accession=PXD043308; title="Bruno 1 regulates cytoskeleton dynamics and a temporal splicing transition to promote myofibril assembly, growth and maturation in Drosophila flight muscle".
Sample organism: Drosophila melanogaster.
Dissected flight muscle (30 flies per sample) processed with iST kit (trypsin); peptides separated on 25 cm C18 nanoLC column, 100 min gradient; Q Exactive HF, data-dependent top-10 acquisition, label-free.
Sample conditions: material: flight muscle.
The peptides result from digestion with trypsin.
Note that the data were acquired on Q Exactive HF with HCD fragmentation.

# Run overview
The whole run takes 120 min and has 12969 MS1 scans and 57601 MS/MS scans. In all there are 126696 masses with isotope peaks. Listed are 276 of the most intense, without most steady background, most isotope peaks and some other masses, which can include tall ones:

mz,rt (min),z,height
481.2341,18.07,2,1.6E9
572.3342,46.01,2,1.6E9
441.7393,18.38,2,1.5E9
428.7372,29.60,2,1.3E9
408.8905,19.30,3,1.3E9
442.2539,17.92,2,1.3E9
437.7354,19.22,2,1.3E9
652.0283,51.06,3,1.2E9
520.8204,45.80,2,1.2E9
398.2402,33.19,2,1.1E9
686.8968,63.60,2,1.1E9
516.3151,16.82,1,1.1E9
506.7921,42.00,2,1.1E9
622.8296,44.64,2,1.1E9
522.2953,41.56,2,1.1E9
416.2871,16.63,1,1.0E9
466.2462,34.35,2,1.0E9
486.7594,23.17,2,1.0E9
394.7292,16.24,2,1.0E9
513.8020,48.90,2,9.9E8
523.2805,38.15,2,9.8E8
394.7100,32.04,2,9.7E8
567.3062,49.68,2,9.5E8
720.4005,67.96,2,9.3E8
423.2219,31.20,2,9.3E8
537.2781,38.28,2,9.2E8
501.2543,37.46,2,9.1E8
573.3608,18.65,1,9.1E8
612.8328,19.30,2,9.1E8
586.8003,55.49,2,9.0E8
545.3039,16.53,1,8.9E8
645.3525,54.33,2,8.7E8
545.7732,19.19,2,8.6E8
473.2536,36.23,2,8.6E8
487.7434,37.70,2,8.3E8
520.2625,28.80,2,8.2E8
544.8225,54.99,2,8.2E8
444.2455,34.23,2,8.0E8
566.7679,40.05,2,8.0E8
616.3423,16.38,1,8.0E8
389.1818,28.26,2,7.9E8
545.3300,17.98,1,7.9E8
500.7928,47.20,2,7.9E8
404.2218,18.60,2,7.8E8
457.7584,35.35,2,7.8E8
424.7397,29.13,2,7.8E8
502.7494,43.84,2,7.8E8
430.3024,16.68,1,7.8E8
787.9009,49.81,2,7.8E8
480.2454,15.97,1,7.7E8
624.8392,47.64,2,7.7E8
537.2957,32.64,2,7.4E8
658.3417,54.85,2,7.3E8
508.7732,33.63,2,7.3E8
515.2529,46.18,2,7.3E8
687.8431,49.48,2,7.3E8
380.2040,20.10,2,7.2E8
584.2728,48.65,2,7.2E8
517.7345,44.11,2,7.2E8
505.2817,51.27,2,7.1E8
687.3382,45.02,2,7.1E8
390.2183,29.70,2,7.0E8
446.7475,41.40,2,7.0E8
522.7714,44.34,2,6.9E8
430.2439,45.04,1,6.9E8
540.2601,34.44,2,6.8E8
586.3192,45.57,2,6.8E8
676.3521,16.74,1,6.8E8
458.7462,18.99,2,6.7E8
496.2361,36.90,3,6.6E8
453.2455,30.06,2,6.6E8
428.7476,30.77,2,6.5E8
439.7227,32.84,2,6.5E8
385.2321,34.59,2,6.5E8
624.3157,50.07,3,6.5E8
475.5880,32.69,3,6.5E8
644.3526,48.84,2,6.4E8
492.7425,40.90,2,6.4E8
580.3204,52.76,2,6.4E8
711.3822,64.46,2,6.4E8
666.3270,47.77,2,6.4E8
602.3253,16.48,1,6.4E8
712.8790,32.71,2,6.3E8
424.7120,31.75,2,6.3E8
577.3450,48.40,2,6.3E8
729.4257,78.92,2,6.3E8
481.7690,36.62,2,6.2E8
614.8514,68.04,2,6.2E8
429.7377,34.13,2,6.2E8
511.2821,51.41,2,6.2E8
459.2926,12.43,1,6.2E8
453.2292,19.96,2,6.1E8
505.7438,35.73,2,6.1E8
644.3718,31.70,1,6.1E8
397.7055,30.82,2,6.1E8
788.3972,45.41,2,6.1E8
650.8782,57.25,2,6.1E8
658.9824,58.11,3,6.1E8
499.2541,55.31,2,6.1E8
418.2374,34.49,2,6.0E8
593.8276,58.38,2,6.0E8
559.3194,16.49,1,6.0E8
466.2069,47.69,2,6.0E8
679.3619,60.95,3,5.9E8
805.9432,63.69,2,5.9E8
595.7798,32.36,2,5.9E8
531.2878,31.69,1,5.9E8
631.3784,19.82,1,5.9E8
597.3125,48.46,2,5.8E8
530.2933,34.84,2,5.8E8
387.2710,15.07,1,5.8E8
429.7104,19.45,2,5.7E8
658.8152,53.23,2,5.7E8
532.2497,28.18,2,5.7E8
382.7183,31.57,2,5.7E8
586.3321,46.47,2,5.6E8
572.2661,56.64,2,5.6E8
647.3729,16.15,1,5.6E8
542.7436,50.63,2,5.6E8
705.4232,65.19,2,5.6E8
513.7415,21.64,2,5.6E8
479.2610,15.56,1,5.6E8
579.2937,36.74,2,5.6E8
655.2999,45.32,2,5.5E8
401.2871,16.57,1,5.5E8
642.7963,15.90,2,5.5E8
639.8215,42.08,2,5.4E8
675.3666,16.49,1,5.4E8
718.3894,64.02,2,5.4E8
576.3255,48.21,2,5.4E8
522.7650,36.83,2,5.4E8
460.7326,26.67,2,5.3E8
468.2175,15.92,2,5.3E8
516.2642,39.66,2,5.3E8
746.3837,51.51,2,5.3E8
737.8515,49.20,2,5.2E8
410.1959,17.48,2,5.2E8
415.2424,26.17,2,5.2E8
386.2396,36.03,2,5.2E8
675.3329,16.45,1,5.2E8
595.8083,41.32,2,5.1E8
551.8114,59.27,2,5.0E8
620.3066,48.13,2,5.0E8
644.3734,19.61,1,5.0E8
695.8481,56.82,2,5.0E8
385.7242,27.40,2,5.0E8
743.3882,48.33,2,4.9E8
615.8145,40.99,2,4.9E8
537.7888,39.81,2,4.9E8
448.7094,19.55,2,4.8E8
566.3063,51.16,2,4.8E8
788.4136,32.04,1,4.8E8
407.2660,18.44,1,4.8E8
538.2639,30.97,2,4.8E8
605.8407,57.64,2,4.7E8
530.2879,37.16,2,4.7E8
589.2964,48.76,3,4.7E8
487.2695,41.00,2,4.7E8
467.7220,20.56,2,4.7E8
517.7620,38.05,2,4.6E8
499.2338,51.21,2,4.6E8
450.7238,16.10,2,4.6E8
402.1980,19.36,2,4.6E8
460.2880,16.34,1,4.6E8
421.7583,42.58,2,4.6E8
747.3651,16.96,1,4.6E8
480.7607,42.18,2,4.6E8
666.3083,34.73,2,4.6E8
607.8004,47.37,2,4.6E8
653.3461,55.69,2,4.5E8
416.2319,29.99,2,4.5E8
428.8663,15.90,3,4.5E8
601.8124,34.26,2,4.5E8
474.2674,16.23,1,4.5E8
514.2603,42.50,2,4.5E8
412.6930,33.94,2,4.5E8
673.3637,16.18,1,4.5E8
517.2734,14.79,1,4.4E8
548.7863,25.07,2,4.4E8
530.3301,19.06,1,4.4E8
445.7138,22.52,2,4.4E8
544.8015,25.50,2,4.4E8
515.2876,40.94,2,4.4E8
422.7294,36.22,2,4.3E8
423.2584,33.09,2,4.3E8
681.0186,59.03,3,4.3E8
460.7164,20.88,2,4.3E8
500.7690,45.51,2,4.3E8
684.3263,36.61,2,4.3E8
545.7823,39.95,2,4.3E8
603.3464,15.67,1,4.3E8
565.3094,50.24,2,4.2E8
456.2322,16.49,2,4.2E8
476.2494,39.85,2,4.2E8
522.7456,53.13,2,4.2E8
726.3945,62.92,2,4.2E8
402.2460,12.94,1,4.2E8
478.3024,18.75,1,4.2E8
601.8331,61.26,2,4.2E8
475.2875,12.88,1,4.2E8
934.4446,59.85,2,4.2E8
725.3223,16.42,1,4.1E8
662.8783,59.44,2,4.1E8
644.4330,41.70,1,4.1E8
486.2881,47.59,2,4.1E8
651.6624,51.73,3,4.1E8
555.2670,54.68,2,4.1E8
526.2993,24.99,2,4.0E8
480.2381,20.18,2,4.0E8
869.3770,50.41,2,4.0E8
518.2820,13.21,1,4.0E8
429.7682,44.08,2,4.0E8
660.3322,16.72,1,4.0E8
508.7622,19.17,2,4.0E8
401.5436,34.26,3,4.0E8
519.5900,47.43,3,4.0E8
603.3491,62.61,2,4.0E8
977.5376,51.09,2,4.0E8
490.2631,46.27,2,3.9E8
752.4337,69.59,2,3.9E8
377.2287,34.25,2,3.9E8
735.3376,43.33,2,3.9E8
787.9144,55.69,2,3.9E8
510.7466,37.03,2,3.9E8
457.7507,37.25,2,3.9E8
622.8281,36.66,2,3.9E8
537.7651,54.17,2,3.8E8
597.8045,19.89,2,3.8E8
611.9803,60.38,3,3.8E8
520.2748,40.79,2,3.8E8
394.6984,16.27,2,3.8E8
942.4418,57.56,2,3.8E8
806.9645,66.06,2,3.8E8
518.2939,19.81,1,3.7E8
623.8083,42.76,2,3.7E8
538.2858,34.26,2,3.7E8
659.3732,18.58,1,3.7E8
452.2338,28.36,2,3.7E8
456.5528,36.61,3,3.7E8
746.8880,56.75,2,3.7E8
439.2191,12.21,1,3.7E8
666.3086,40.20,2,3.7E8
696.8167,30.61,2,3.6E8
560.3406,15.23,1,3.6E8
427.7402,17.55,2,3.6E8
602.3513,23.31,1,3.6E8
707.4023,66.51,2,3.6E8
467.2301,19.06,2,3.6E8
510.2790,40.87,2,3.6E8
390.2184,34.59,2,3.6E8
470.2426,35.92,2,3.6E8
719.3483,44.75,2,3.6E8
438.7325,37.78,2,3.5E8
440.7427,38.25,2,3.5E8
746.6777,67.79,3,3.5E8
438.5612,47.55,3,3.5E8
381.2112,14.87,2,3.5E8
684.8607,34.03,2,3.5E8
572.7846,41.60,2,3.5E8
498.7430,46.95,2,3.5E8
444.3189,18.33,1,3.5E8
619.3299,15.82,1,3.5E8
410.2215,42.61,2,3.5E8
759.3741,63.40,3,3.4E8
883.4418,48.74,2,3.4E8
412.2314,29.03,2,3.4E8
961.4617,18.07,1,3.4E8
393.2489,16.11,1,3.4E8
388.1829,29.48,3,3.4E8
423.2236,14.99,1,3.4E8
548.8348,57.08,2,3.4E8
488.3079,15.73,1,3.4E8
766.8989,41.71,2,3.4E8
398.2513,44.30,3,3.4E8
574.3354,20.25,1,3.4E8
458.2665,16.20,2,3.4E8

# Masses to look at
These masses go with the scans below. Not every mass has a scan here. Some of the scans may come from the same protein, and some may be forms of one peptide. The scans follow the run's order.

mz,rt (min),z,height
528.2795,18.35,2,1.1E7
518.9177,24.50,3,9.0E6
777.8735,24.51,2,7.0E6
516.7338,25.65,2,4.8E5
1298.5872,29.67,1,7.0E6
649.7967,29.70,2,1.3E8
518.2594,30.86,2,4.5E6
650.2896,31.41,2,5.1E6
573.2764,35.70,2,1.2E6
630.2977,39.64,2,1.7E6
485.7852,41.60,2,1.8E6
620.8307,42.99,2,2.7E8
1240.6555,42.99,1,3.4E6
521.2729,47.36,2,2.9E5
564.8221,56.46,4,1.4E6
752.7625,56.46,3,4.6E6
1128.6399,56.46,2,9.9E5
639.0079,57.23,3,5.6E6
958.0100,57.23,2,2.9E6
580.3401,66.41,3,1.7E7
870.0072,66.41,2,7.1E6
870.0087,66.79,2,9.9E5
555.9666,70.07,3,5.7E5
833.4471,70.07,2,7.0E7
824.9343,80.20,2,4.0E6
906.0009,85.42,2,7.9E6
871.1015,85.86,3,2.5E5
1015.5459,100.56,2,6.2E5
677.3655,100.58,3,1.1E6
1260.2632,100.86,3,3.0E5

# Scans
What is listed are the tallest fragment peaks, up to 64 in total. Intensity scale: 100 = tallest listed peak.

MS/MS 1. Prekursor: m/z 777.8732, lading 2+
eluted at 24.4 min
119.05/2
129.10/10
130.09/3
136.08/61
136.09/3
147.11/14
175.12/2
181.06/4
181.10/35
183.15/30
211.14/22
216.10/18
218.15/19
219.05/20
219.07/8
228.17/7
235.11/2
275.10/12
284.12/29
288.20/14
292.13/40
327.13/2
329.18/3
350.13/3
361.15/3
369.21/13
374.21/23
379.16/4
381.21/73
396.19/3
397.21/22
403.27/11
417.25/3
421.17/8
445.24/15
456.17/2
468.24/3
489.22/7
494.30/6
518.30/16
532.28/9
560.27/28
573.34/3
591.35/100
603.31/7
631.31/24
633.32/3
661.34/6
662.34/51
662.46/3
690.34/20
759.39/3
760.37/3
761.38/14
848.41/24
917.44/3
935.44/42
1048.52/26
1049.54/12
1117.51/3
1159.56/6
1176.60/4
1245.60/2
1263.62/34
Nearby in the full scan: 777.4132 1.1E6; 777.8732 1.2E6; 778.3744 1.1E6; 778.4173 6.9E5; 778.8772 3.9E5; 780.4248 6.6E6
Identified fragments:
- y1, 147.11
- y2, 218.15
- y3, 403.27
- y4, 518.30
- y5, 633.32
- y6, 690.34
- y7, 761.38
- y8, 848.41
- y9, 935.44
- y10, 1048.52
- y12, 1263.62
- b2, 292.13
- b3, 379.16
- y1-H2O, 129.10
- y1-NH3, 130.09
- y9-H2O, 917.44
- y11-NH3, 1159.56
- y12-H2O, 1245.60
- b2-NH3, 275.10
- b3-H2O, 361.15
- SAG internal, 216.10
- SQL internal, 329.18
- imm. Y, 136.08
Match: YQSQLSSAGDDK(cam)AK [0.90]
Source protein: ATP synthase F(1) complex subunit delta, mitochondrial (ATPsyndelta, Q9W2X6)

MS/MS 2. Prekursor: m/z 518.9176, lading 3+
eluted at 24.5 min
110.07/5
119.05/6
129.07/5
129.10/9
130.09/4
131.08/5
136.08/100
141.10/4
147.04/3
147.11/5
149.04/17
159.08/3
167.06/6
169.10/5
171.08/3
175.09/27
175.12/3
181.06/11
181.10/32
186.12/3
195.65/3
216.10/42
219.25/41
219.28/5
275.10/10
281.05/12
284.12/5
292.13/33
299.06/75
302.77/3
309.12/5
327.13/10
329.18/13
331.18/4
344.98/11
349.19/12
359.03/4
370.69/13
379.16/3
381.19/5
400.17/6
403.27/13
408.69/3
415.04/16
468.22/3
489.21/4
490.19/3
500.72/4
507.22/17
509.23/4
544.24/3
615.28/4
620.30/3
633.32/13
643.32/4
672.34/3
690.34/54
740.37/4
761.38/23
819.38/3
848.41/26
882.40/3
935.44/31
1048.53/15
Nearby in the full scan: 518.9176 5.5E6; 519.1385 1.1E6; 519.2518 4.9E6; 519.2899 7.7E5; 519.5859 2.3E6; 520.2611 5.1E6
The same neutral mass as scan 1, at another charge and at about the same time. Recurring here: scan 1's y1, y3, y5, y6, y7, y8, y9 and y10.
Identified fragments:
- y1, 147.11
- y3, 403.27
- y5, 633.32
- y6, 690.34
- y7, 761.38
- y7++, 381.19
- y8, 848.41
- y9, 935.44
- y9++, 468.22
- y10, 1048.53
- b2, 292.13
- b3, 379.16
- b4, 507.22
- b5, 620.30
- y1-H2O, 129.10
- y1-NH3, 130.09
- y6-H2O, 672.34
- b2-NH3, 275.10
- b4-H2O, 489.21
- b4-NH3, 490.19
- AG internal, 129.07
- SA-CO internal, 131.08
- SA internal, 159.08
- QS internal, 216.10
- SQL internal, 329.18
- imm. Y, 136.08
Match: YQSQLSSAGDDK(cam)AK [0.75] or other [0.25]
Source protein: ATP synthase F(1) complex subunit delta, mitochondrial (ATPsyndelta, Q9W2X6), if the peptide is right

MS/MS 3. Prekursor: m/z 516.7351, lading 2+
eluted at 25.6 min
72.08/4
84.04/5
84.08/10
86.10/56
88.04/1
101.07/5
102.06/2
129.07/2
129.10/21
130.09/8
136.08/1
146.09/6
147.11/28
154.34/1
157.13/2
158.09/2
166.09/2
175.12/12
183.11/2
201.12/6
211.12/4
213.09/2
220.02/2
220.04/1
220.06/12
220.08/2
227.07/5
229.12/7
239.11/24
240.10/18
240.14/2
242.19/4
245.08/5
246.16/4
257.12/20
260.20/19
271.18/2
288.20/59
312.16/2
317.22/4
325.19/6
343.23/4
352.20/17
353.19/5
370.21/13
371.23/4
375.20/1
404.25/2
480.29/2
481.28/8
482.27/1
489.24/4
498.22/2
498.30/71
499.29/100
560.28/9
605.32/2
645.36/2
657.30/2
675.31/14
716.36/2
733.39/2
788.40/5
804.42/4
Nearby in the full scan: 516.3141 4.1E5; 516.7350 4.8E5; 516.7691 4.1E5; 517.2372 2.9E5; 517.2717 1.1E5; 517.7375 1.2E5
Identified fragments:
- y1, 175.12
- y2, 246.16
- y3, 375.20
- y4, 489.24
- y5, 560.28
- y6, 675.31
- y7, 788.40
- b2, 245.08
- y1-NH3, 158.09
- y6-H2O, 657.30
- b2-H2O, 227.07
- a1, 102.06
- imm. E-H2O, 84.04
- imm. L/I, 86.10
- imm. D, 88.04
Match: EDIDANEAR [0.98]
Source protein: ATP synthase F(1) complex subunit delta, mitochondrial (ATPsyndelta, Q9W2X6)

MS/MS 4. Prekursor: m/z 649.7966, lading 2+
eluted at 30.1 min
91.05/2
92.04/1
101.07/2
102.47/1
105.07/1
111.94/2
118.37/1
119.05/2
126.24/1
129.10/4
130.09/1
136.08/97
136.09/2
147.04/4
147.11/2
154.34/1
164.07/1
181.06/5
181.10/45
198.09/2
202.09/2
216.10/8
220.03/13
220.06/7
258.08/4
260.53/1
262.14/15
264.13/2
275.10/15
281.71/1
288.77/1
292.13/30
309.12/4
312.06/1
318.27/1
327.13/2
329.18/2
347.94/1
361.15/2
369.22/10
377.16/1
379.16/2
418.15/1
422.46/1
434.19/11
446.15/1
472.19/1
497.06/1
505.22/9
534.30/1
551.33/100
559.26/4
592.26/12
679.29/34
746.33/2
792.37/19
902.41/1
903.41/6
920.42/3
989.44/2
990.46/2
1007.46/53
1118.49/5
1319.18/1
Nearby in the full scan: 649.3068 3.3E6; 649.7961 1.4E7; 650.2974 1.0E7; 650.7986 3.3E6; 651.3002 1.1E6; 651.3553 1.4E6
Compared with scan 1, the neutral mass is about 256.15 Da lighter. Shared peaks include scan 1's b2, b3 and y1. Moved by the same mass: that scan's y4 to 262.14 (y2 here), y5 to 377.16 (y3 here), y6 to 434.19 (y4 here), y7 to 505.22 (y5 here), y8 to 592.26 (y6 here).
Identified fragments:
- y1, 147.11
- y2, 262.14
- y3, 377.16
- y4, 434.19
- y5, 505.22
- y6, 592.26
- y7, 679.29
- y8, 792.37
- y9, 920.42
- y10, 1007.46
- b2, 292.13
- b3, 379.16
- y1-H2O, 129.10
- y1-NH3, 130.09
- y9-H2O, 902.41
- y9-NH3, 903.41
- y11-NH3, 1118.49
- y11-H2O++, 559.26
- b2-NH3, 275.10
- b3-H2O, 361.15
- a2, 264.13
- QS-H2O internal, 198.09
- QS internal, 216.10
- SQL internal, 329.18
- imm. Q, 101.07
- imm. Y, 136.08
Match: YQSQLSSAGDDK [0.99]
Source protein: ATP synthase F(1) complex subunit delta, mitochondrial (ATPsyndelta, Q9W2X6)

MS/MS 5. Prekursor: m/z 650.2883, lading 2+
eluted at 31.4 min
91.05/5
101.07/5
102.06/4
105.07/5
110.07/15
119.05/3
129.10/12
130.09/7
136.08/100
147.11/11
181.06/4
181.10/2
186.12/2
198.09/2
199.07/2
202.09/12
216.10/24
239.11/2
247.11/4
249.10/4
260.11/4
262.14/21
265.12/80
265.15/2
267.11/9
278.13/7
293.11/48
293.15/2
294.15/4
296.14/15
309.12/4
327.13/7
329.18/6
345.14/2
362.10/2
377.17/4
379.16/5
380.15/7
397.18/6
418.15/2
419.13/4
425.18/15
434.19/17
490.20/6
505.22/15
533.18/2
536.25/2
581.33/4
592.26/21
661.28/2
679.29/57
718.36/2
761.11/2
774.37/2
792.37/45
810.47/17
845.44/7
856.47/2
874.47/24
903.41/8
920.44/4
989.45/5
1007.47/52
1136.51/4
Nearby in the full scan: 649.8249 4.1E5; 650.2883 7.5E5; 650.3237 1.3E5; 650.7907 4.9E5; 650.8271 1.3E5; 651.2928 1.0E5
Relative to scan 4, this peptide measures about 0.98 Da heavier. The peaks in common include that scan's y2, y3, y4, y5, y6, y7, y8 and y10. Shifted by that mass: scan 4's b2 to 293.11, b3 to 380.15.
Identified fragments:
- y1, 147.11
- y2, 262.14
- y3, 377.17
- y4, 434.19
- y5, 505.22
- y6, 592.26
- y7, 679.29
- y8, 792.37
- y10, 1007.47
- y11, 1136.51
- b2, 293.11
- b3, 380.15
- y1-H2O, 129.10
- y1-NH3, 130.09
- y7-H2O, 661.28
- y8-H2O, 774.37
- y9-NH3, 903.41
- y10-H2O, 989.45
- b4-H2O, 490.20
- a2, 265.12
- SQ-H2O internal, 198.09
- SQ internal, 216.10
- Q(deam)SQ-H2O internal, 327.13
- SQL internal, 329.18
- Q(deam)SQ internal, 345.14
- imm. Q, 101.07
- imm. Y, 136.08
Match: YQ(deam)SQLSSAGDDK [0.99]
Source protein: ATP synthase F(1) complex subunit delta, mitochondrial (ATPsyndelta, Q9W2X6)

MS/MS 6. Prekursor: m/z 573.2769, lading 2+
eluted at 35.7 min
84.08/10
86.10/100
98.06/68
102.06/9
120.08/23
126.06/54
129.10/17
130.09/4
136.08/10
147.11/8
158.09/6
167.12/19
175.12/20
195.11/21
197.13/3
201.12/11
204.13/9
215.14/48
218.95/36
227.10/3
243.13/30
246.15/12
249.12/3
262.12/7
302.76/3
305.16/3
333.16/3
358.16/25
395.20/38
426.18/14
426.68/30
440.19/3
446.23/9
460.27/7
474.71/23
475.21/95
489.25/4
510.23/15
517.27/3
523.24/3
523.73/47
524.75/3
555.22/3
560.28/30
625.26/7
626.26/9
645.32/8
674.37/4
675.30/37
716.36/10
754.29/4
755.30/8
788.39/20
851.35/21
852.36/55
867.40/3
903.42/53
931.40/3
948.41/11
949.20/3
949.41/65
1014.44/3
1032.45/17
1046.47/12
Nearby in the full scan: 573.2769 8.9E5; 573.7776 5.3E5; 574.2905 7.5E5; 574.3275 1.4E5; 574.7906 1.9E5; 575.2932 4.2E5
Relative to scan 3, this peptide measures about 113.08 Da heavier. The peaks in common include scan 3's y1, y2, y4, y5, y6 and y7. Moved by the same mass: scan 3's b2 to 358.16 (b3 here).
Identified fragments:
- y1, 175.12
- y2, 246.15
- y4, 489.25
- y5, 560.28
- y6, 675.30
- y7, 788.39
- y8, 903.42
- y9, 1032.45
- b2, 243.13
- b3, 358.16
- y1-NH3, 158.09
- y9-H2O, 1014.44
- a2, 215.14
- imm. L/I, 86.10
- imm. E, 102.06
Match: IEDIDANEAR [0.99]
Source protein: ATP synthase F(1) complex subunit delta, mitochondrial (ATPsyndelta, Q9W2X6)

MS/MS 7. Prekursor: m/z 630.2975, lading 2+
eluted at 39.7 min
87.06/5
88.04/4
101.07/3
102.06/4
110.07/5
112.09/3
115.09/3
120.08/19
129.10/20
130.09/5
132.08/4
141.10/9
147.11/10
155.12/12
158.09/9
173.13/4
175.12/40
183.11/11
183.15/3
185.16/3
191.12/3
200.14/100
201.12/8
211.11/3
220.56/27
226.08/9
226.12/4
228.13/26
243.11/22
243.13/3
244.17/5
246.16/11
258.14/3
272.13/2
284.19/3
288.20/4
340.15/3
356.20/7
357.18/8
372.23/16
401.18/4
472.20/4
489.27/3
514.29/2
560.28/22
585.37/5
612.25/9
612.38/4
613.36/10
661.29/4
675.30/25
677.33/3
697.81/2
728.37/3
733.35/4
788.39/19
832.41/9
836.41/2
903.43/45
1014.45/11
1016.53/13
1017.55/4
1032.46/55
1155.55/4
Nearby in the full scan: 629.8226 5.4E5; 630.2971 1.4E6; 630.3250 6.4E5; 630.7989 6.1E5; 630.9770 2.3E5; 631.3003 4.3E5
Relative to scan 6, the neutral mass is about 114.04 Da heavier. Shared peaks include that scan's y1, y2, y5, y6, y7, y8 and y9. Moved by the same mass: that scan's b2 to 357.18 (b3 here), b3 to 472.20 (b4 here).
Identified fragments:
- y1, 175.12
- y2, 246.16
- y5, 560.28
- y6, 675.30
- y7, 788.39
- y8, 903.43
- y9, 1032.46
- b2, 228.13
- b3, 357.18
- b4, 472.20
- b9, 1014.45
- y1-NH3, 158.09
- y5-NH3++, 272.13
- b2-NH3, 211.11
- b3-NH3, 340.15
- a1, 87.06
- a2, 200.14
- IE internal, 243.13
- imm. D, 88.04
- imm. E, 102.06
- imm. R-NH3, 112.09
Match: NIEDIDANEAR [0.99]
Source protein: ATP synthase F(1) complex subunit delta, mitochondrial (ATPsyndelta, Q9W2X6)

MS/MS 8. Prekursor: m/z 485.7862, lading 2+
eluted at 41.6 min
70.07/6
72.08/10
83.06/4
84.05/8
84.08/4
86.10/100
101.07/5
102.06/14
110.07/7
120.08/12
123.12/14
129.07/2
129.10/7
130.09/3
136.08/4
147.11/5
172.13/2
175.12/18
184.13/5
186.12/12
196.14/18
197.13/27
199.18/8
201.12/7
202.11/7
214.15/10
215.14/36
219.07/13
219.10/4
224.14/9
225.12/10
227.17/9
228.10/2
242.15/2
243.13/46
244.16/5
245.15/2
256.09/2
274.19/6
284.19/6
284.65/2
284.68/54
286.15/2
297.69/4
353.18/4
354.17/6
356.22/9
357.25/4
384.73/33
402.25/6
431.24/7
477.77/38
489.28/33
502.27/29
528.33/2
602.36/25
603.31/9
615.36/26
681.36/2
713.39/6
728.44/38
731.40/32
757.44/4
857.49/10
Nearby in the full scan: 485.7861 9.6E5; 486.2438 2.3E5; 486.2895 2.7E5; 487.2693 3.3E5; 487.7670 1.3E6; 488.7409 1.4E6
Identified fragments:
- y1, 175.12
- y3, 431.24
- y4, 502.27
- y5, 615.36
- y6, 728.44
- y7, 857.49
- b2, 243.13
- b3, 356.22
- y2-NH3, 286.15
- b2-H2O, 225.12
- a2, 215.14
- imm. E-H2O, 84.05
- imm. L/I, 86.10
- imm. Q, 101.07
- imm. E, 102.06
Match: IELLAQQR [0.99]
Source protein: Serine hydroxymethyltransferase (Shmt, Q9W457)

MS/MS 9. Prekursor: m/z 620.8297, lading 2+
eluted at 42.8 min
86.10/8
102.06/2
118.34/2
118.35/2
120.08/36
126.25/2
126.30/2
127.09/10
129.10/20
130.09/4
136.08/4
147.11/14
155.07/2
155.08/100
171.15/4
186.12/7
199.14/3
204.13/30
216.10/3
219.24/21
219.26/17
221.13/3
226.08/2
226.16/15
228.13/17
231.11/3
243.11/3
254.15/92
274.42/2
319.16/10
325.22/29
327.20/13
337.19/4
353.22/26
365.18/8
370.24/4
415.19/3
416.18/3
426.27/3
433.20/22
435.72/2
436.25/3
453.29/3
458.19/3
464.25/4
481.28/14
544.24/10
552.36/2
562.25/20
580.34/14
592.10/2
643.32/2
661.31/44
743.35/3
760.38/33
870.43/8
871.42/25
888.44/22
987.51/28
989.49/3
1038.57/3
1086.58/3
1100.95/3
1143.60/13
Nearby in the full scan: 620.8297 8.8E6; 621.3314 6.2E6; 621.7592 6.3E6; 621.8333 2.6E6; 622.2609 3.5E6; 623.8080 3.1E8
Identified fragments:
- y1, 147.11
- y2, 204.13
- y3, 319.16
- y4, 433.20
- y5, 562.25
- y6, 661.31
- y7, 760.38
- y8, 888.44
- y9, 987.51
- y10, 1086.58
- y11, 1143.60
- b2, 155.08
- b3, 254.15
- b4, 353.22
- b5, 481.28
- b6, 580.34
- y1-H2O, 129.10
- y1-NH3, 130.09
- y2-H2O, 186.12
- y4-H2O, 415.19
- y4-NH3, 416.18
- y5-H2O, 544.24
- y7-NH3, 743.35
- y8-H2O, 870.43
- y8-NH3, 871.42
- y8-H2O++, 435.72
- b5-NH3, 464.25
- a2, 127.09
- a3, 226.16
- a4, 325.22
- VV-CO internal, 171.15
- VV internal, 199.14
- VQ internal, 228.13
- VVQ internal, 327.20
- VVQV internal, 426.27
- VEND internal, 458.19
- imm. E, 102.06
Match: PGVVQVVENDGK [0.99]
Source protein: ATP synthase F(1) complex subunit delta, mitochondrial (ATPsyndelta, Q9W2X6)

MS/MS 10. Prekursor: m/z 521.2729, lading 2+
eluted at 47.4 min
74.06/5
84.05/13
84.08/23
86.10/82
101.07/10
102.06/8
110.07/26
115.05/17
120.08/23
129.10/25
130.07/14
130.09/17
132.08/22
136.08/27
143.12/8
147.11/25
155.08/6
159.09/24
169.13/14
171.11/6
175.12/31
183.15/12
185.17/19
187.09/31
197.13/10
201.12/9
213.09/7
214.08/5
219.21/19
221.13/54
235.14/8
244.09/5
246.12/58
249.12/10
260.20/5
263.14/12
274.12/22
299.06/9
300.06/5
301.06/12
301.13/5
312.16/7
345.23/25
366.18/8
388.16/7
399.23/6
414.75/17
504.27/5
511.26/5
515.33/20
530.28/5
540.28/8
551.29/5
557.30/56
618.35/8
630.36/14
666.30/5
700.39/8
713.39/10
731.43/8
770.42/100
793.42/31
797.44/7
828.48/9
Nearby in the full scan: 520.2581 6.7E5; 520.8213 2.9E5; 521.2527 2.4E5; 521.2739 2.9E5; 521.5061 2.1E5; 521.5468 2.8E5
Identified fragments:
- y1, 175.12
- y5, 515.33
- y6, 630.36
- y7, 793.42
- b2, 249.12
- a1, 74.06
- a2, 221.13
- imm. F, 120.08
- imm. Y, 136.08
Match: TFYDAAVVR [0.98]
Source protein: ATP synthase F(1) complex subunit delta, mitochondrial (ATPsyndelta, Q9W2X6)

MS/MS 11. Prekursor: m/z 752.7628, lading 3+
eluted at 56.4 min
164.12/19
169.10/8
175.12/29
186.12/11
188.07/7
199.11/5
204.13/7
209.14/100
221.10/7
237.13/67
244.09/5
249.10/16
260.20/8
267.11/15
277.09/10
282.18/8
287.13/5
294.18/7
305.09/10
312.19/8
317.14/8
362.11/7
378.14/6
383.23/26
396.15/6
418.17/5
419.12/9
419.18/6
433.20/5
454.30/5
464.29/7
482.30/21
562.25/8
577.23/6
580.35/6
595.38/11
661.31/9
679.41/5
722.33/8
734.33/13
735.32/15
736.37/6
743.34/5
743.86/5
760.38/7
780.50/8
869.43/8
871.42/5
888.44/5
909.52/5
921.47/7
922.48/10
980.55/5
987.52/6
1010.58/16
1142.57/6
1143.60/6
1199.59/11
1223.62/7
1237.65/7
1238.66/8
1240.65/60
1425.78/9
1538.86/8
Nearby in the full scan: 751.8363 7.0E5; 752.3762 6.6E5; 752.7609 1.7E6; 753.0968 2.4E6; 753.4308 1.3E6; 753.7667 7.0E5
Compared with scan 9, the neutral mass is about 1015.62 Da heavier. Shared peaks include that scan's y2, y4, y5, y6, y7, y8 and y11.
Identified fragments:
- y2, 204.13
- y4, 433.20
- y5, 562.25
- y6, 661.31
- y7, 760.38
- y8, 888.44
- y11, 1143.60
- y12, 1240.65
- y13, 1425.78
- y14, 1538.86
- y19++, 1010.58
- b2, 237.13
- y2-H2O, 186.12
- y8-NH3, 871.42
- y12-NH3, 1223.62
- a2, 209.14
- PT internal, 199.11
- EN internal, 244.09
- PTL-H2O internal, 294.18
- PTL internal, 312.19
- PTLA internal, 383.23
- PTLAV internal, 482.30
- PGVVQV internal, 580.35
- PTLAVL internal, 595.38
Match: HVPTLAVLK(cam)PGVVQVVENDGK [0.90]
Source protein: ATP synthase F(1) complex subunit delta, mitochondrial (ATPsyndelta, Q9W2X6)

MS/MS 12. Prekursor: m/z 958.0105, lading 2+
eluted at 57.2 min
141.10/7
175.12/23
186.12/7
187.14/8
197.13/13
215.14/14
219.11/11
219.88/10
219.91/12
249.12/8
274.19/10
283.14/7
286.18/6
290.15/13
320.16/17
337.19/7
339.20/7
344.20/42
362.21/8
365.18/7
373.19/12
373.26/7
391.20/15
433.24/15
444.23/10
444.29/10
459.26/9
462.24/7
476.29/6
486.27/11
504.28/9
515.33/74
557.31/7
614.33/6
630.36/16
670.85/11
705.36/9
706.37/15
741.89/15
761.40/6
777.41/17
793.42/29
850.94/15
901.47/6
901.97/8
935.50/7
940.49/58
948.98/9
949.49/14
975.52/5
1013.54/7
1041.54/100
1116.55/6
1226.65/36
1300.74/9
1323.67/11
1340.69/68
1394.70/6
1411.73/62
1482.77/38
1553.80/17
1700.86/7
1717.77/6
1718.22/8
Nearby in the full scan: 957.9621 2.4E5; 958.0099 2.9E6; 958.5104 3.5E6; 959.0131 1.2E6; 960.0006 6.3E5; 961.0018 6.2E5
Relative to scan 10, this peptide measures about 873.48 Da heavier. The peaks in common include that scan's y1, y5, y6 and y7.
Identified fragments:
- y1, 175.12
- y2, 274.19
- y3, 373.26
- y4, 444.29
- y5, 515.33
- y6, 630.36
- y7, 793.42
- y8, 940.49
- y9, 1041.54
- y10, 1226.65
- y11, 1340.69
- y11++, 670.85
- y12, 1411.73
- y12++, 706.37
- y13, 1482.77
- y13++, 741.89
- y14, 1553.80
- y14++, 777.41
- y15++, 850.94
- y16++, 901.47
- b2, 215.14
- b3, 362.21
- b4, 433.24
- b5, 504.28
- b9, 975.52
- y8-NH3++, 462.24
- y11-NH3, 1323.67
- y12-NH3, 1394.70
- b2-H2O, 197.13
- b3-H2O, 344.20
- b5-H2O, 486.27
- b6-H2O, 557.31
- a2, 187.14
- a5, 476.29
- parent-NH3++, 949.49
- FA internal, 219.11
- TF internal, 249.12
- FAA internal, 290.15
- TFA internal, 320.16
- TFAA internal, 391.20
- y16++ isotope, 901.97
Match: LTFAAANK(cam)TFYDAAVVR [0.90]
Source protein: ATP synthase F(1) complex subunit delta, mitochondrial (ATPsyndelta, Q9W2X6)

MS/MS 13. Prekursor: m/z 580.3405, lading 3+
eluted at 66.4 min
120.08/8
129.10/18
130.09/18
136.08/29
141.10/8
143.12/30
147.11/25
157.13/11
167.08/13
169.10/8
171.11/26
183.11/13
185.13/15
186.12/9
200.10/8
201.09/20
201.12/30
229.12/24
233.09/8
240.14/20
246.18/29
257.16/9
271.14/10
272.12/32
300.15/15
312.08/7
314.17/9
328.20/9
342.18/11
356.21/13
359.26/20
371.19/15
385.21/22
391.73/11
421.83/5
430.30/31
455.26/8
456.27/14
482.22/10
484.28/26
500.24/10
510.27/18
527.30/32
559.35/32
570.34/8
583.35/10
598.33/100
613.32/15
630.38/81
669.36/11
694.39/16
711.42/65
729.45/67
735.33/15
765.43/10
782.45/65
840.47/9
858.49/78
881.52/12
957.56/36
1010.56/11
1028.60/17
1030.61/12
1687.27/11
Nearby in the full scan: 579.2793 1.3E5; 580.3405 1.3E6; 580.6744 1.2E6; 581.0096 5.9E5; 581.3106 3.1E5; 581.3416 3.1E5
Identified fragments:
- y1, 147.11
- y2, 246.18
- y3, 359.26
- y4, 430.30
- y5, 559.35
- y6, 630.38
- y7, 729.45
- y8, 858.49
- y9, 957.56
- y10, 1028.60
- b2, 257.16
- b3, 328.20
- b5, 527.30
- b6, 598.33
- b7, 711.42
- b7++, 356.21
- b8, 782.45
- b8++, 391.73
- b9, 881.52
- b10, 1010.56
- y1-H2O, 129.10
- y1-NH3, 130.09
- y8-H2O, 840.47
- b2-NH3, 240.14
- b2-H2O++, 120.08
- b5-NH3, 510.27
- b7-NH3, 694.39
- b8-NH3, 765.43
- a6, 570.34
- AV-CO internal, 143.12
- AI-CO internal, 157.13
- AV internal, 171.11
- AI internal, 185.13
- AQ internal, 200.10
- AE internal, 201.09
- VE-CO internal, 201.12
- VE internal, 229.12
- AQA internal, 271.14
- AEA internal, 272.12
- AVE internal, 300.15
- EAL internal, 314.17
- AQAA internal, 342.18
- VAEA internal, 371.19
- AEAL internal, 385.21
Match: AK(cam)AQAAIAVEVAEALVK [0.70] or other [0.30]
Source protein: ATP synthase F(1) complex subunit delta, mitochondrial (ATPsyndelta, Q9W2X6), if the peptide is right

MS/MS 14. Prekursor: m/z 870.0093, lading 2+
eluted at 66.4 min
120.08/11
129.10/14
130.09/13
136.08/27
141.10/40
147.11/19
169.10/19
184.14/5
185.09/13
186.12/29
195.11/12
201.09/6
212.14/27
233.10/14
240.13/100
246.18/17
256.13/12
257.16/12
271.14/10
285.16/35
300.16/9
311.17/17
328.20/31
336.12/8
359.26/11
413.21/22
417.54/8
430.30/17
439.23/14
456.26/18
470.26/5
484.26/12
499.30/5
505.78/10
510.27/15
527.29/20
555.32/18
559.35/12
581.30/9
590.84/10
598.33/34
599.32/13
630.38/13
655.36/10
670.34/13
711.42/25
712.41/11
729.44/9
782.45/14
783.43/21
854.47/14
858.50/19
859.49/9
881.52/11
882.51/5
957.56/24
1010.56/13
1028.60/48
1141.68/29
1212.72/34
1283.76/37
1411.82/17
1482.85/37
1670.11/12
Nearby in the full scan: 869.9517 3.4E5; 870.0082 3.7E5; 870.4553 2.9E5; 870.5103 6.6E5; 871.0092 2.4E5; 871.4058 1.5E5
Identified fragments:
- y1, 147.11
- y2, 246.18
- y3, 359.26
- y4, 430.30
- y5, 559.35
- y6, 630.38
- y7, 729.44
- y8, 858.50
- y9, 957.56
- y10, 1028.60
- y11, 1141.68
- y12, 1212.72
- y13, 1283.76
- y14, 1411.82
- y15, 1482.85
- b2, 257.16
- b3, 328.20
- b4, 456.26
- b5, 527.29
- b6, 598.33
- b7, 711.42
- b8, 782.45
- b9, 881.52
- b10, 1010.56
- b10++, 505.78
- b11++, 555.32
- b12++, 590.84
- b13++, 655.36
- y1-H2O, 129.10
- y1-NH3, 130.09
- b2-NH3, 240.13
- b3-NH3, 311.17
- b4-NH3, 439.23
- b5-NH3, 510.27
- b6-NH3, 581.30
- a5, 499.30
- AE internal, 201.09
- AQA internal, 271.14
- AVE internal, 300.16
Match: AK(cam)AQAAIAVEVAEALVK [0.50] or (cam)-AKAQAAIAVEVAEALVK [0.20] or other [0.30]
Too few site-determining ions to place the modification firmly.
Source protein: ATP synthase F(1) complex subunit delta, mitochondrial (ATPsyndelta, Q9W2X6), if the peptide is right

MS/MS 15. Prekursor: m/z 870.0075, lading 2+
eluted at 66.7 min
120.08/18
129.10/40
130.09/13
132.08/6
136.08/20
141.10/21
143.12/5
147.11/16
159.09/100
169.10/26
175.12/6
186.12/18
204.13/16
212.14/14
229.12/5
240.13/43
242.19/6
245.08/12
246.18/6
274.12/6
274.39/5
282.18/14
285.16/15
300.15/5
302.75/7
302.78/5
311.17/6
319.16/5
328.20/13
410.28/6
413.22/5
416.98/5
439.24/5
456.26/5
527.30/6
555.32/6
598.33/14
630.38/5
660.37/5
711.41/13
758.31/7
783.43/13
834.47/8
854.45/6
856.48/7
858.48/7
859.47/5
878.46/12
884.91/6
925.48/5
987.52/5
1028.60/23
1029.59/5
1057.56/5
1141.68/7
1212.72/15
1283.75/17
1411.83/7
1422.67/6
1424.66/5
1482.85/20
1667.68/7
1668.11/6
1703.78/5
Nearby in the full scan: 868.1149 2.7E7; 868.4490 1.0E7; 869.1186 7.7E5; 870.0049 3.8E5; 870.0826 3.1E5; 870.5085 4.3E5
Identified fragments:
- y1, 147.11
- y2, 246.18
- y6, 630.38
- y8, 858.48
- y10, 1028.60
- y11, 1141.68
- y12, 1212.72
- y13, 1283.75
- y14, 1411.83
- y15, 1482.85
- y16++, 834.47
- b3, 328.20
- b4, 456.26
- b5, 527.30
- b6, 598.33
- b7, 711.41
- b11++, 555.32
- y1-H2O, 129.10
- y1-NH3, 130.09
- b2-NH3, 240.13
- b3-NH3, 311.17
- b4-NH3, 439.24
- AVE internal, 300.15
Match: AK(cam)AQAAIAVEVAEALVK [0.55] or (cam)-AKAQAAIAVEVAEALVK [0.20] or other [0.25]
Too few site-determining ions to place the modification firmly.
Source protein: ATP synthase F(1) complex subunit delta, mitochondrial (ATPsyndelta, Q9W2X6), if the peptide is right

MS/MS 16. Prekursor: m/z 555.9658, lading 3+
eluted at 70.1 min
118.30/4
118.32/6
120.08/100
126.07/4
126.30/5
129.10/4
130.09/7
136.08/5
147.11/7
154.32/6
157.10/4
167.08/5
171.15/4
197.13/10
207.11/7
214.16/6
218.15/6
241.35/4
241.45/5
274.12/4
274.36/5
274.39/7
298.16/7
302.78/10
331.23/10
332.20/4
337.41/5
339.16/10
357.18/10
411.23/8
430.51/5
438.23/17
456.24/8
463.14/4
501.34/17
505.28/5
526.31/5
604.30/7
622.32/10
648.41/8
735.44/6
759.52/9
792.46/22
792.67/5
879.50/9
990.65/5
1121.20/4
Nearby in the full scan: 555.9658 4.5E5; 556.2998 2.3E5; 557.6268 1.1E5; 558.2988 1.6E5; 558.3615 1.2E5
Identified fragments:
- y1, 147.11
- y2, 218.15
- y3, 331.23
- y5, 501.34
- y6, 648.41
- y7, 735.44
- y8, 792.46
- y9, 879.50
- b3, 357.18
- b4, 456.24
- y1-H2O, 129.10
- y1-NH3, 130.09
- b3-H2O, 339.16
- b4-H2O, 438.23
- b6-H2O, 622.32
- a2, 214.16
- VP internal, 197.13
- imm. F, 120.08
Match: QIDVPSFSGSFGILAK [0.99]
Source protein: ATP synthase F(1) complex subunit delta, mitochondrial (ATPsyndelta, Q9W2X6)

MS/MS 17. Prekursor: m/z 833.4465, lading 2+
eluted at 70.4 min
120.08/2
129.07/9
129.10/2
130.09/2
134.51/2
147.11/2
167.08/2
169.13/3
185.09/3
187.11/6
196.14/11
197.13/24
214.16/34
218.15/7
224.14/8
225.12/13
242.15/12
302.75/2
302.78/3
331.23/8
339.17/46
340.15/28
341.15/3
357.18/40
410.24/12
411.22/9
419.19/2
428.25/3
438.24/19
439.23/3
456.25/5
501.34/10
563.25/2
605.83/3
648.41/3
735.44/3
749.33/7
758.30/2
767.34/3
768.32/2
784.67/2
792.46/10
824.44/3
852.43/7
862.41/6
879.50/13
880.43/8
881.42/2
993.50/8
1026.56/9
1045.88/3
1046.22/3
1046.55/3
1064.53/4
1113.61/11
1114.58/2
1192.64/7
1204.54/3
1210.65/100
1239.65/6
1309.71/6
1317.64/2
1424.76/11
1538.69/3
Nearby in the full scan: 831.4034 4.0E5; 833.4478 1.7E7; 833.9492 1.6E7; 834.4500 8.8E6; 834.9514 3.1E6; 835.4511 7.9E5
Same neutral mass as scan 16, at another charge and at about the same time. The peaks in common include that scan's y1, y2, y3, y5, y6, y7, y8 and y9.
Identified fragments:
- y1, 147.11
- y2, 218.15
- y3, 331.23
- y5, 501.34
- y6, 648.41
- y7, 735.44
- y8, 792.46
- y9, 879.50
- y10, 1026.56
- y11, 1113.61
- y12, 1210.65
- y12++, 605.83
- y13, 1309.71
- y14, 1424.76
- b2, 242.15
- b3, 357.18
- b4, 456.25
- y1-H2O, 129.10
- y1-NH3, 130.09
- y12-H2O, 1192.64
- b2-H2O, 224.14
- b2-NH3, 225.12
- b3-H2O, 339.17
- b3-NH3, 340.15
- b4-H2O, 438.24
- b12-H2O, 1204.54
- b13-H2O, 1317.64
- a2, 214.16
- a4, 428.25
- parent-H2O++, 824.44
- PS-H2O internal, 167.08
- VP-CO internal, 169.13
- PS internal, 185.09
- VP internal, 197.13
- PSFS internal, 419.19
- PSFSGS internal, 563.25
- imm. F, 120.08
Match: QIDVPSFSGSFGILAK [0.99]
Source protein: ATP synthase F(1) complex subunit delta, mitochondrial (ATPsyndelta, Q9W2X6)

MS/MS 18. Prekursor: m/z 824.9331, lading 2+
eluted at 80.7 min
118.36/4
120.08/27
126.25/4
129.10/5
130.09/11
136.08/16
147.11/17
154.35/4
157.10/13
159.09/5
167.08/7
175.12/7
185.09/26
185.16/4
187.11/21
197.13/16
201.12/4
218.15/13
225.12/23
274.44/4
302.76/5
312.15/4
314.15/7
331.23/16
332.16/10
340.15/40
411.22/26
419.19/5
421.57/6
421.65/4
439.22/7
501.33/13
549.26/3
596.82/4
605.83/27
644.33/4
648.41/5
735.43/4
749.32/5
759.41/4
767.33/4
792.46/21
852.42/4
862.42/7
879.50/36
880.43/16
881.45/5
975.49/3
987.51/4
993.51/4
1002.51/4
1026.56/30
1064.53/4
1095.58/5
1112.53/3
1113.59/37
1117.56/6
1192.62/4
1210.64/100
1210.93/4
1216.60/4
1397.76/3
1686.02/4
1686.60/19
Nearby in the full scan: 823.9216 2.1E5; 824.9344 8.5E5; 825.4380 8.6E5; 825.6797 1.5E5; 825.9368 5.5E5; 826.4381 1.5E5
Against scan 16, the neutral mass is about 17.02 Da lighter. The peaks in common include scan 16's y1, y2, y3, y5, y6, y7, y8 and y9. Moved by the same mass: that scan's b3 to 340.15, b4 to 439.22.
Identified fragments:
- y1, 147.11
- y2, 218.15
- y3, 331.23
- y5, 501.33
- y6, 648.41
- y7, 735.43
- y8, 792.46
- y9, 879.50
- y10, 1026.56
- y11, 1113.59
- y12, 1210.64
- y12++, 605.83
- b2, 225.12
- b3, 340.15
- b4, 439.22
- y1-H2O, 129.10
- y1-NH3, 130.09
- y2-NH3, 201.12
- y11-H2O, 1095.58
- y12-H2O, 1192.62
- y12-H2O++, 596.82
- a2, 197.13
- a3, 312.15
- a4, 411.22
- PS-CO internal, 157.10
- PS-H2O internal, 167.08
- PS internal, 185.09
- PSF-H2O internal, 314.15
- PSF internal, 332.16
- PSFS internal, 419.19
- imm. F, 120.08
Match: (pyro)-QIDVPSFSGSFGILAK [0.99]
Source protein: ATP synthase F(1) complex subunit delta, mitochondrial (ATPsyndelta, Q9W2X6)

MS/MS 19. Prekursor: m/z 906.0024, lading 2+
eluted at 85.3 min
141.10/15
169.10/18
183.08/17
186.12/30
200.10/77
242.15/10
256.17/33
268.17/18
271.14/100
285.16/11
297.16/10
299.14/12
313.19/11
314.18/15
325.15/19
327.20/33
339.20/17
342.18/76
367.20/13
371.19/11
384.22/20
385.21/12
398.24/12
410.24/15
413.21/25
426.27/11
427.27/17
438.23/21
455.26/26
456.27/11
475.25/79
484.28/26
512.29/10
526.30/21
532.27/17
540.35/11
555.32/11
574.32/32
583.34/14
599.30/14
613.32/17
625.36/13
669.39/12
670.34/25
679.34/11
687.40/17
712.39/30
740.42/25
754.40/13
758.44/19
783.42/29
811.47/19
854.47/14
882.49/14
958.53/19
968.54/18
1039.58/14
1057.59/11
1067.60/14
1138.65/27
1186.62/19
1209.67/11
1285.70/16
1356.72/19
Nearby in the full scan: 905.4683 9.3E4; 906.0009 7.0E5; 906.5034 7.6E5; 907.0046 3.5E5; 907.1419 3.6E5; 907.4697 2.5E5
Identified fragments:
- y4, 475.25
- y5, 574.32
- y6, 687.40
- y7, 758.44
- y9, 958.53
- y10, 1057.59
- y11, 1186.62
- y12, 1285.70
- y13, 1356.72
- b2, 200.10
- b3, 271.14
- b4, 342.18
- b5, 455.26
- b6, 526.30
- b7, 625.36
- b8, 754.40
- y6-H2O, 669.39
- y7-H2O, 740.42
- y10-H2O, 1039.58
- b2-NH3, 183.08
- b4-NH3, 325.15
- b5-NH3, 438.23
- a4, 314.18
- a5, 427.27
- AAI internal, 256.17
- AAIA internal, 327.20
- VAEA internal, 371.19
- QAAI internal, 384.22
Match: AQAAIAVEVAEALVK(cam)AAE [0.70] or other [0.30]
Source protein: ATP synthase F(1) complex subunit delta, mitochondrial (ATPsyndelta, Q9W2X6), if the peptide is right

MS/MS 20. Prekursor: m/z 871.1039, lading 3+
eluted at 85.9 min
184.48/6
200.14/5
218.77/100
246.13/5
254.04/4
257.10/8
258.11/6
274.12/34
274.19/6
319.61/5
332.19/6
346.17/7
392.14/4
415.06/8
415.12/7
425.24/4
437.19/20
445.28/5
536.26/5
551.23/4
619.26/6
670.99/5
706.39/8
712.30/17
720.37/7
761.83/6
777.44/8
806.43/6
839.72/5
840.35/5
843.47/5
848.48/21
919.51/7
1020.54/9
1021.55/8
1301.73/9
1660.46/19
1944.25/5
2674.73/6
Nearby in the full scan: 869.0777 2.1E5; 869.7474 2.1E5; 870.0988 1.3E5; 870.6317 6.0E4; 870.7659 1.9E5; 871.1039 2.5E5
Identified fragments: no assignments
Match: no confident match

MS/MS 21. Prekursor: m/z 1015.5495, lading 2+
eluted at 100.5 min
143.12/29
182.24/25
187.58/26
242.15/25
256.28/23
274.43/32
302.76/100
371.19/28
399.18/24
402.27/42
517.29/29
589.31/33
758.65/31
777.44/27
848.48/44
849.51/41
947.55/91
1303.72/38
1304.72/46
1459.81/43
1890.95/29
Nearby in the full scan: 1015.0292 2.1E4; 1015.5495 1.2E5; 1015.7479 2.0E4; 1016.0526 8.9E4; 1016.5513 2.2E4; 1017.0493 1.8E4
Identified fragments:
- y4, 402.27
- y5, 517.29
- y7, 777.44
- y8, 848.48
- y9, 947.55
- y12, 1303.72
- b3, 242.15
- b4, 371.19
- a2, 143.12
- y12 isotope, 1304.72
Match: GLAEQDIEQVVAFIDAALK [0.90]
Source protein: Serine hydroxymethyltransferase (Shmt, Q9W457)

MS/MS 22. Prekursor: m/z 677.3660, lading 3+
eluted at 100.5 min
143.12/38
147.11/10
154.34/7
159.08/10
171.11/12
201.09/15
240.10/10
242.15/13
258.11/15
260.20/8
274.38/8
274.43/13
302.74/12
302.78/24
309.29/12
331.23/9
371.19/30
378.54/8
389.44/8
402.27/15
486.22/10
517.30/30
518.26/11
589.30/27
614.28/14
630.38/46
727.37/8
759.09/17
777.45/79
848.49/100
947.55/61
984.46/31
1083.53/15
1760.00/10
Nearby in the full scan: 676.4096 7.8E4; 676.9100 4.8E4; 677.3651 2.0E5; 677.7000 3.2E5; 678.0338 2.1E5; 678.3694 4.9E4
The same neutral mass as scan 21, at another charge and at about the same time. Shared peaks include scan 21's b3, b4, y4, y5, y7, y8 and y9.
Identified fragments:
- y1, 147.11
- y2, 260.20
- y3, 331.23
- y4, 402.27
- y5, 517.30
- y6, 630.38
- y7, 777.45
- y8, 848.49
- y9, 947.55
- b2, 171.11
- b3, 242.15
- b4, 371.19
- b6, 614.28
- b7, 727.37
- b9, 984.46
- b10, 1083.53
- a2, 143.12
- AE internal, 201.09
- EQ-H2O internal, 240.10
- EQ internal, 258.11
Match: GLAEQDIEQVVAFIDAALK [0.99]
Source protein: Serine hydroxymethyltransferase (Shmt, Q9W457)

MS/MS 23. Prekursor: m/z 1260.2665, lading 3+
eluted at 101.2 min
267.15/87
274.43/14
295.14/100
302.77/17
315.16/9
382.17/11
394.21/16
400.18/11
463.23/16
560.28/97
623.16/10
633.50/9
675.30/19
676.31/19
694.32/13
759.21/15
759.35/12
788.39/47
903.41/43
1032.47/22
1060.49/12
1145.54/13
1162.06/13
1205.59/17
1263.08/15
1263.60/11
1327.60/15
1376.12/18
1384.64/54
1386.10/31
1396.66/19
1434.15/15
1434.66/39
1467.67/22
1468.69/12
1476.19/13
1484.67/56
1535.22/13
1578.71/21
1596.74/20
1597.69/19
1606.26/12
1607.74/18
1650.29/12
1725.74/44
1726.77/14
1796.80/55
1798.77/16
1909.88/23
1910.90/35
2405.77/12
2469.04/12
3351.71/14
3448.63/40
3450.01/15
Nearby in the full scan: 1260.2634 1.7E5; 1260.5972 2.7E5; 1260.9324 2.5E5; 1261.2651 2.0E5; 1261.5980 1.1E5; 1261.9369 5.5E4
Against scan 7, the neutral mass is about 2519.20 Da heavier. Recurring here: scan 7's y5, y6, y7, y8 and y9.
Identified fragments:
- y5, 560.28
- y6, 675.30
- y7, 788.39
- y8, 903.41
- y9, 1032.47
- y10, 1145.54
- y12, 1396.66
- y13, 1467.67
- y14, 1596.74
- y15, 1725.74
- y16, 1796.80
- y17, 1909.88
- y21++, 1162.06
- y22++, 1205.59
- y23++, 1263.08
- y24++, 1327.60
- y25++, 1384.64
- y26++, 1434.15
- y27++, 1484.67
- y30++, 1606.26
- b2, 295.14
- b3, 394.21
- y14-H2O, 1578.71
- y19-NH3++, 1060.49
- y25-NH3++, 1376.12
- y27-NH3++, 1476.19
- b4-H2O, 463.23
- b7-H2O, 694.32
- a2, 267.15
- TVN internal, 315.16
- y26++ isotope, 1434.66
Match: FFVSSGSVTVNEDSSVQVLAEEAHNIEDIDANEAR [0.99]
Source protein: ATP synthase F(1) complex subunit delta, mitochondrial (ATPsyndelta, Q9W2X6)

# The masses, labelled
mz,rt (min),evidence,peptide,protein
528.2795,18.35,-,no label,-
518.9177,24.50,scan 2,YQSQLSSAGDDK(cam)AK (uncertain),"ATPsyndelta, if the peptide is right"
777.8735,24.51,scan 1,YQSQLSSAGDDK(cam)AK,ATPsyndelta
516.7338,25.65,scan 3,EDIDANEAR,ATPsyndelta
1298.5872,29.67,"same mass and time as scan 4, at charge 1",YQSQLSSAGDDK,ATPsyndelta
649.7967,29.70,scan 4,YQSQLSSAGDDK,ATPsyndelta
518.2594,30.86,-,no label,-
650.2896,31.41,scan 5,YQ(deam)SQLSSAGDDK,ATPsyndelta
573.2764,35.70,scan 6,IEDIDANEAR,ATPsyndelta
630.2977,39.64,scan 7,NIEDIDANEAR,ATPsyndelta
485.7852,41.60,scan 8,IELLAQQR,Shmt
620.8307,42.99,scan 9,PGVVQVVENDGK,ATPsyndelta
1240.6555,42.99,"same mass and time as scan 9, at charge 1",PGVVQVVENDGK,ATPsyndelta
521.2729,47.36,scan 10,TFYDAAVVR,ATPsyndelta
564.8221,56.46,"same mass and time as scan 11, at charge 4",HVPTLAVLK(cam)PGVVQVVENDGK,ATPsyndelta
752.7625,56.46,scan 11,HVPTLAVLK(cam)PGVVQVVENDGK,ATPsyndelta
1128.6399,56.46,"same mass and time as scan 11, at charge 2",HVPTLAVLK(cam)PGVVQVVENDGK,ATPsyndelta
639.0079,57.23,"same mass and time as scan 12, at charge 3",LTFAAANK(cam)TFYDAAVVR,ATPsyndelta
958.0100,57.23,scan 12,LTFAAANK(cam)TFYDAAVVR,ATPsyndelta
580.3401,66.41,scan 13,AK(cam)AQAAIAVEVAEALVK (uncertain),"ATPsyndelta, if the peptide is right"
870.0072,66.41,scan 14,AK(cam)AQAAIAVEVAEALVK (uncertain),"ATPsyndelta, if the peptide is right"
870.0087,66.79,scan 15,AK(cam)AQAAIAVEVAEALVK (uncertain),"ATPsyndelta, if the peptide is right"
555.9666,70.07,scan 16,QIDVPSFSGSFGILAK,ATPsyndelta
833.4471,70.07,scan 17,QIDVPSFSGSFGILAK,ATPsyndelta
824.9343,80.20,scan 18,(pyro)-QIDVPSFSGSFGILAK,ATPsyndelta
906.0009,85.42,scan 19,AQAAIAVEVAEALVK(cam)AAE (uncertain),"ATPsyndelta, if the peptide is right"
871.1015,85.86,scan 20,no label,-
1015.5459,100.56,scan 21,GLAEQDIEQVVAFIDAALK,Shmt
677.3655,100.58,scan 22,GLAEQDIEQVVAFIDAALK,Shmt
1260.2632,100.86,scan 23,FFVSSGSVTVNEDSSVQVLAEEAHNIEDIDANEAR,ATPsyndelta

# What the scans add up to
- Scans 1, 3, 4, 5, 6, 7, 9, 10, 11, 12, 16, 17, 18 and 23: 11 peptides of ATP synthase F(1) complex subunit delta, mitochondrial (ATPsyndelta, Q9W2X6). These scans cover residues 29-82, 86-120 and 126-139 of its 157 residues. Scans 2, 13, 14, 15 and 19 may belong here too.
- Scans 8, 21 and 22: 2 peptides of Serine hydroxymethyltransferase (Shmt, Q9W457). These scans cover residues 147-154 and 466-484 of its 537 residues.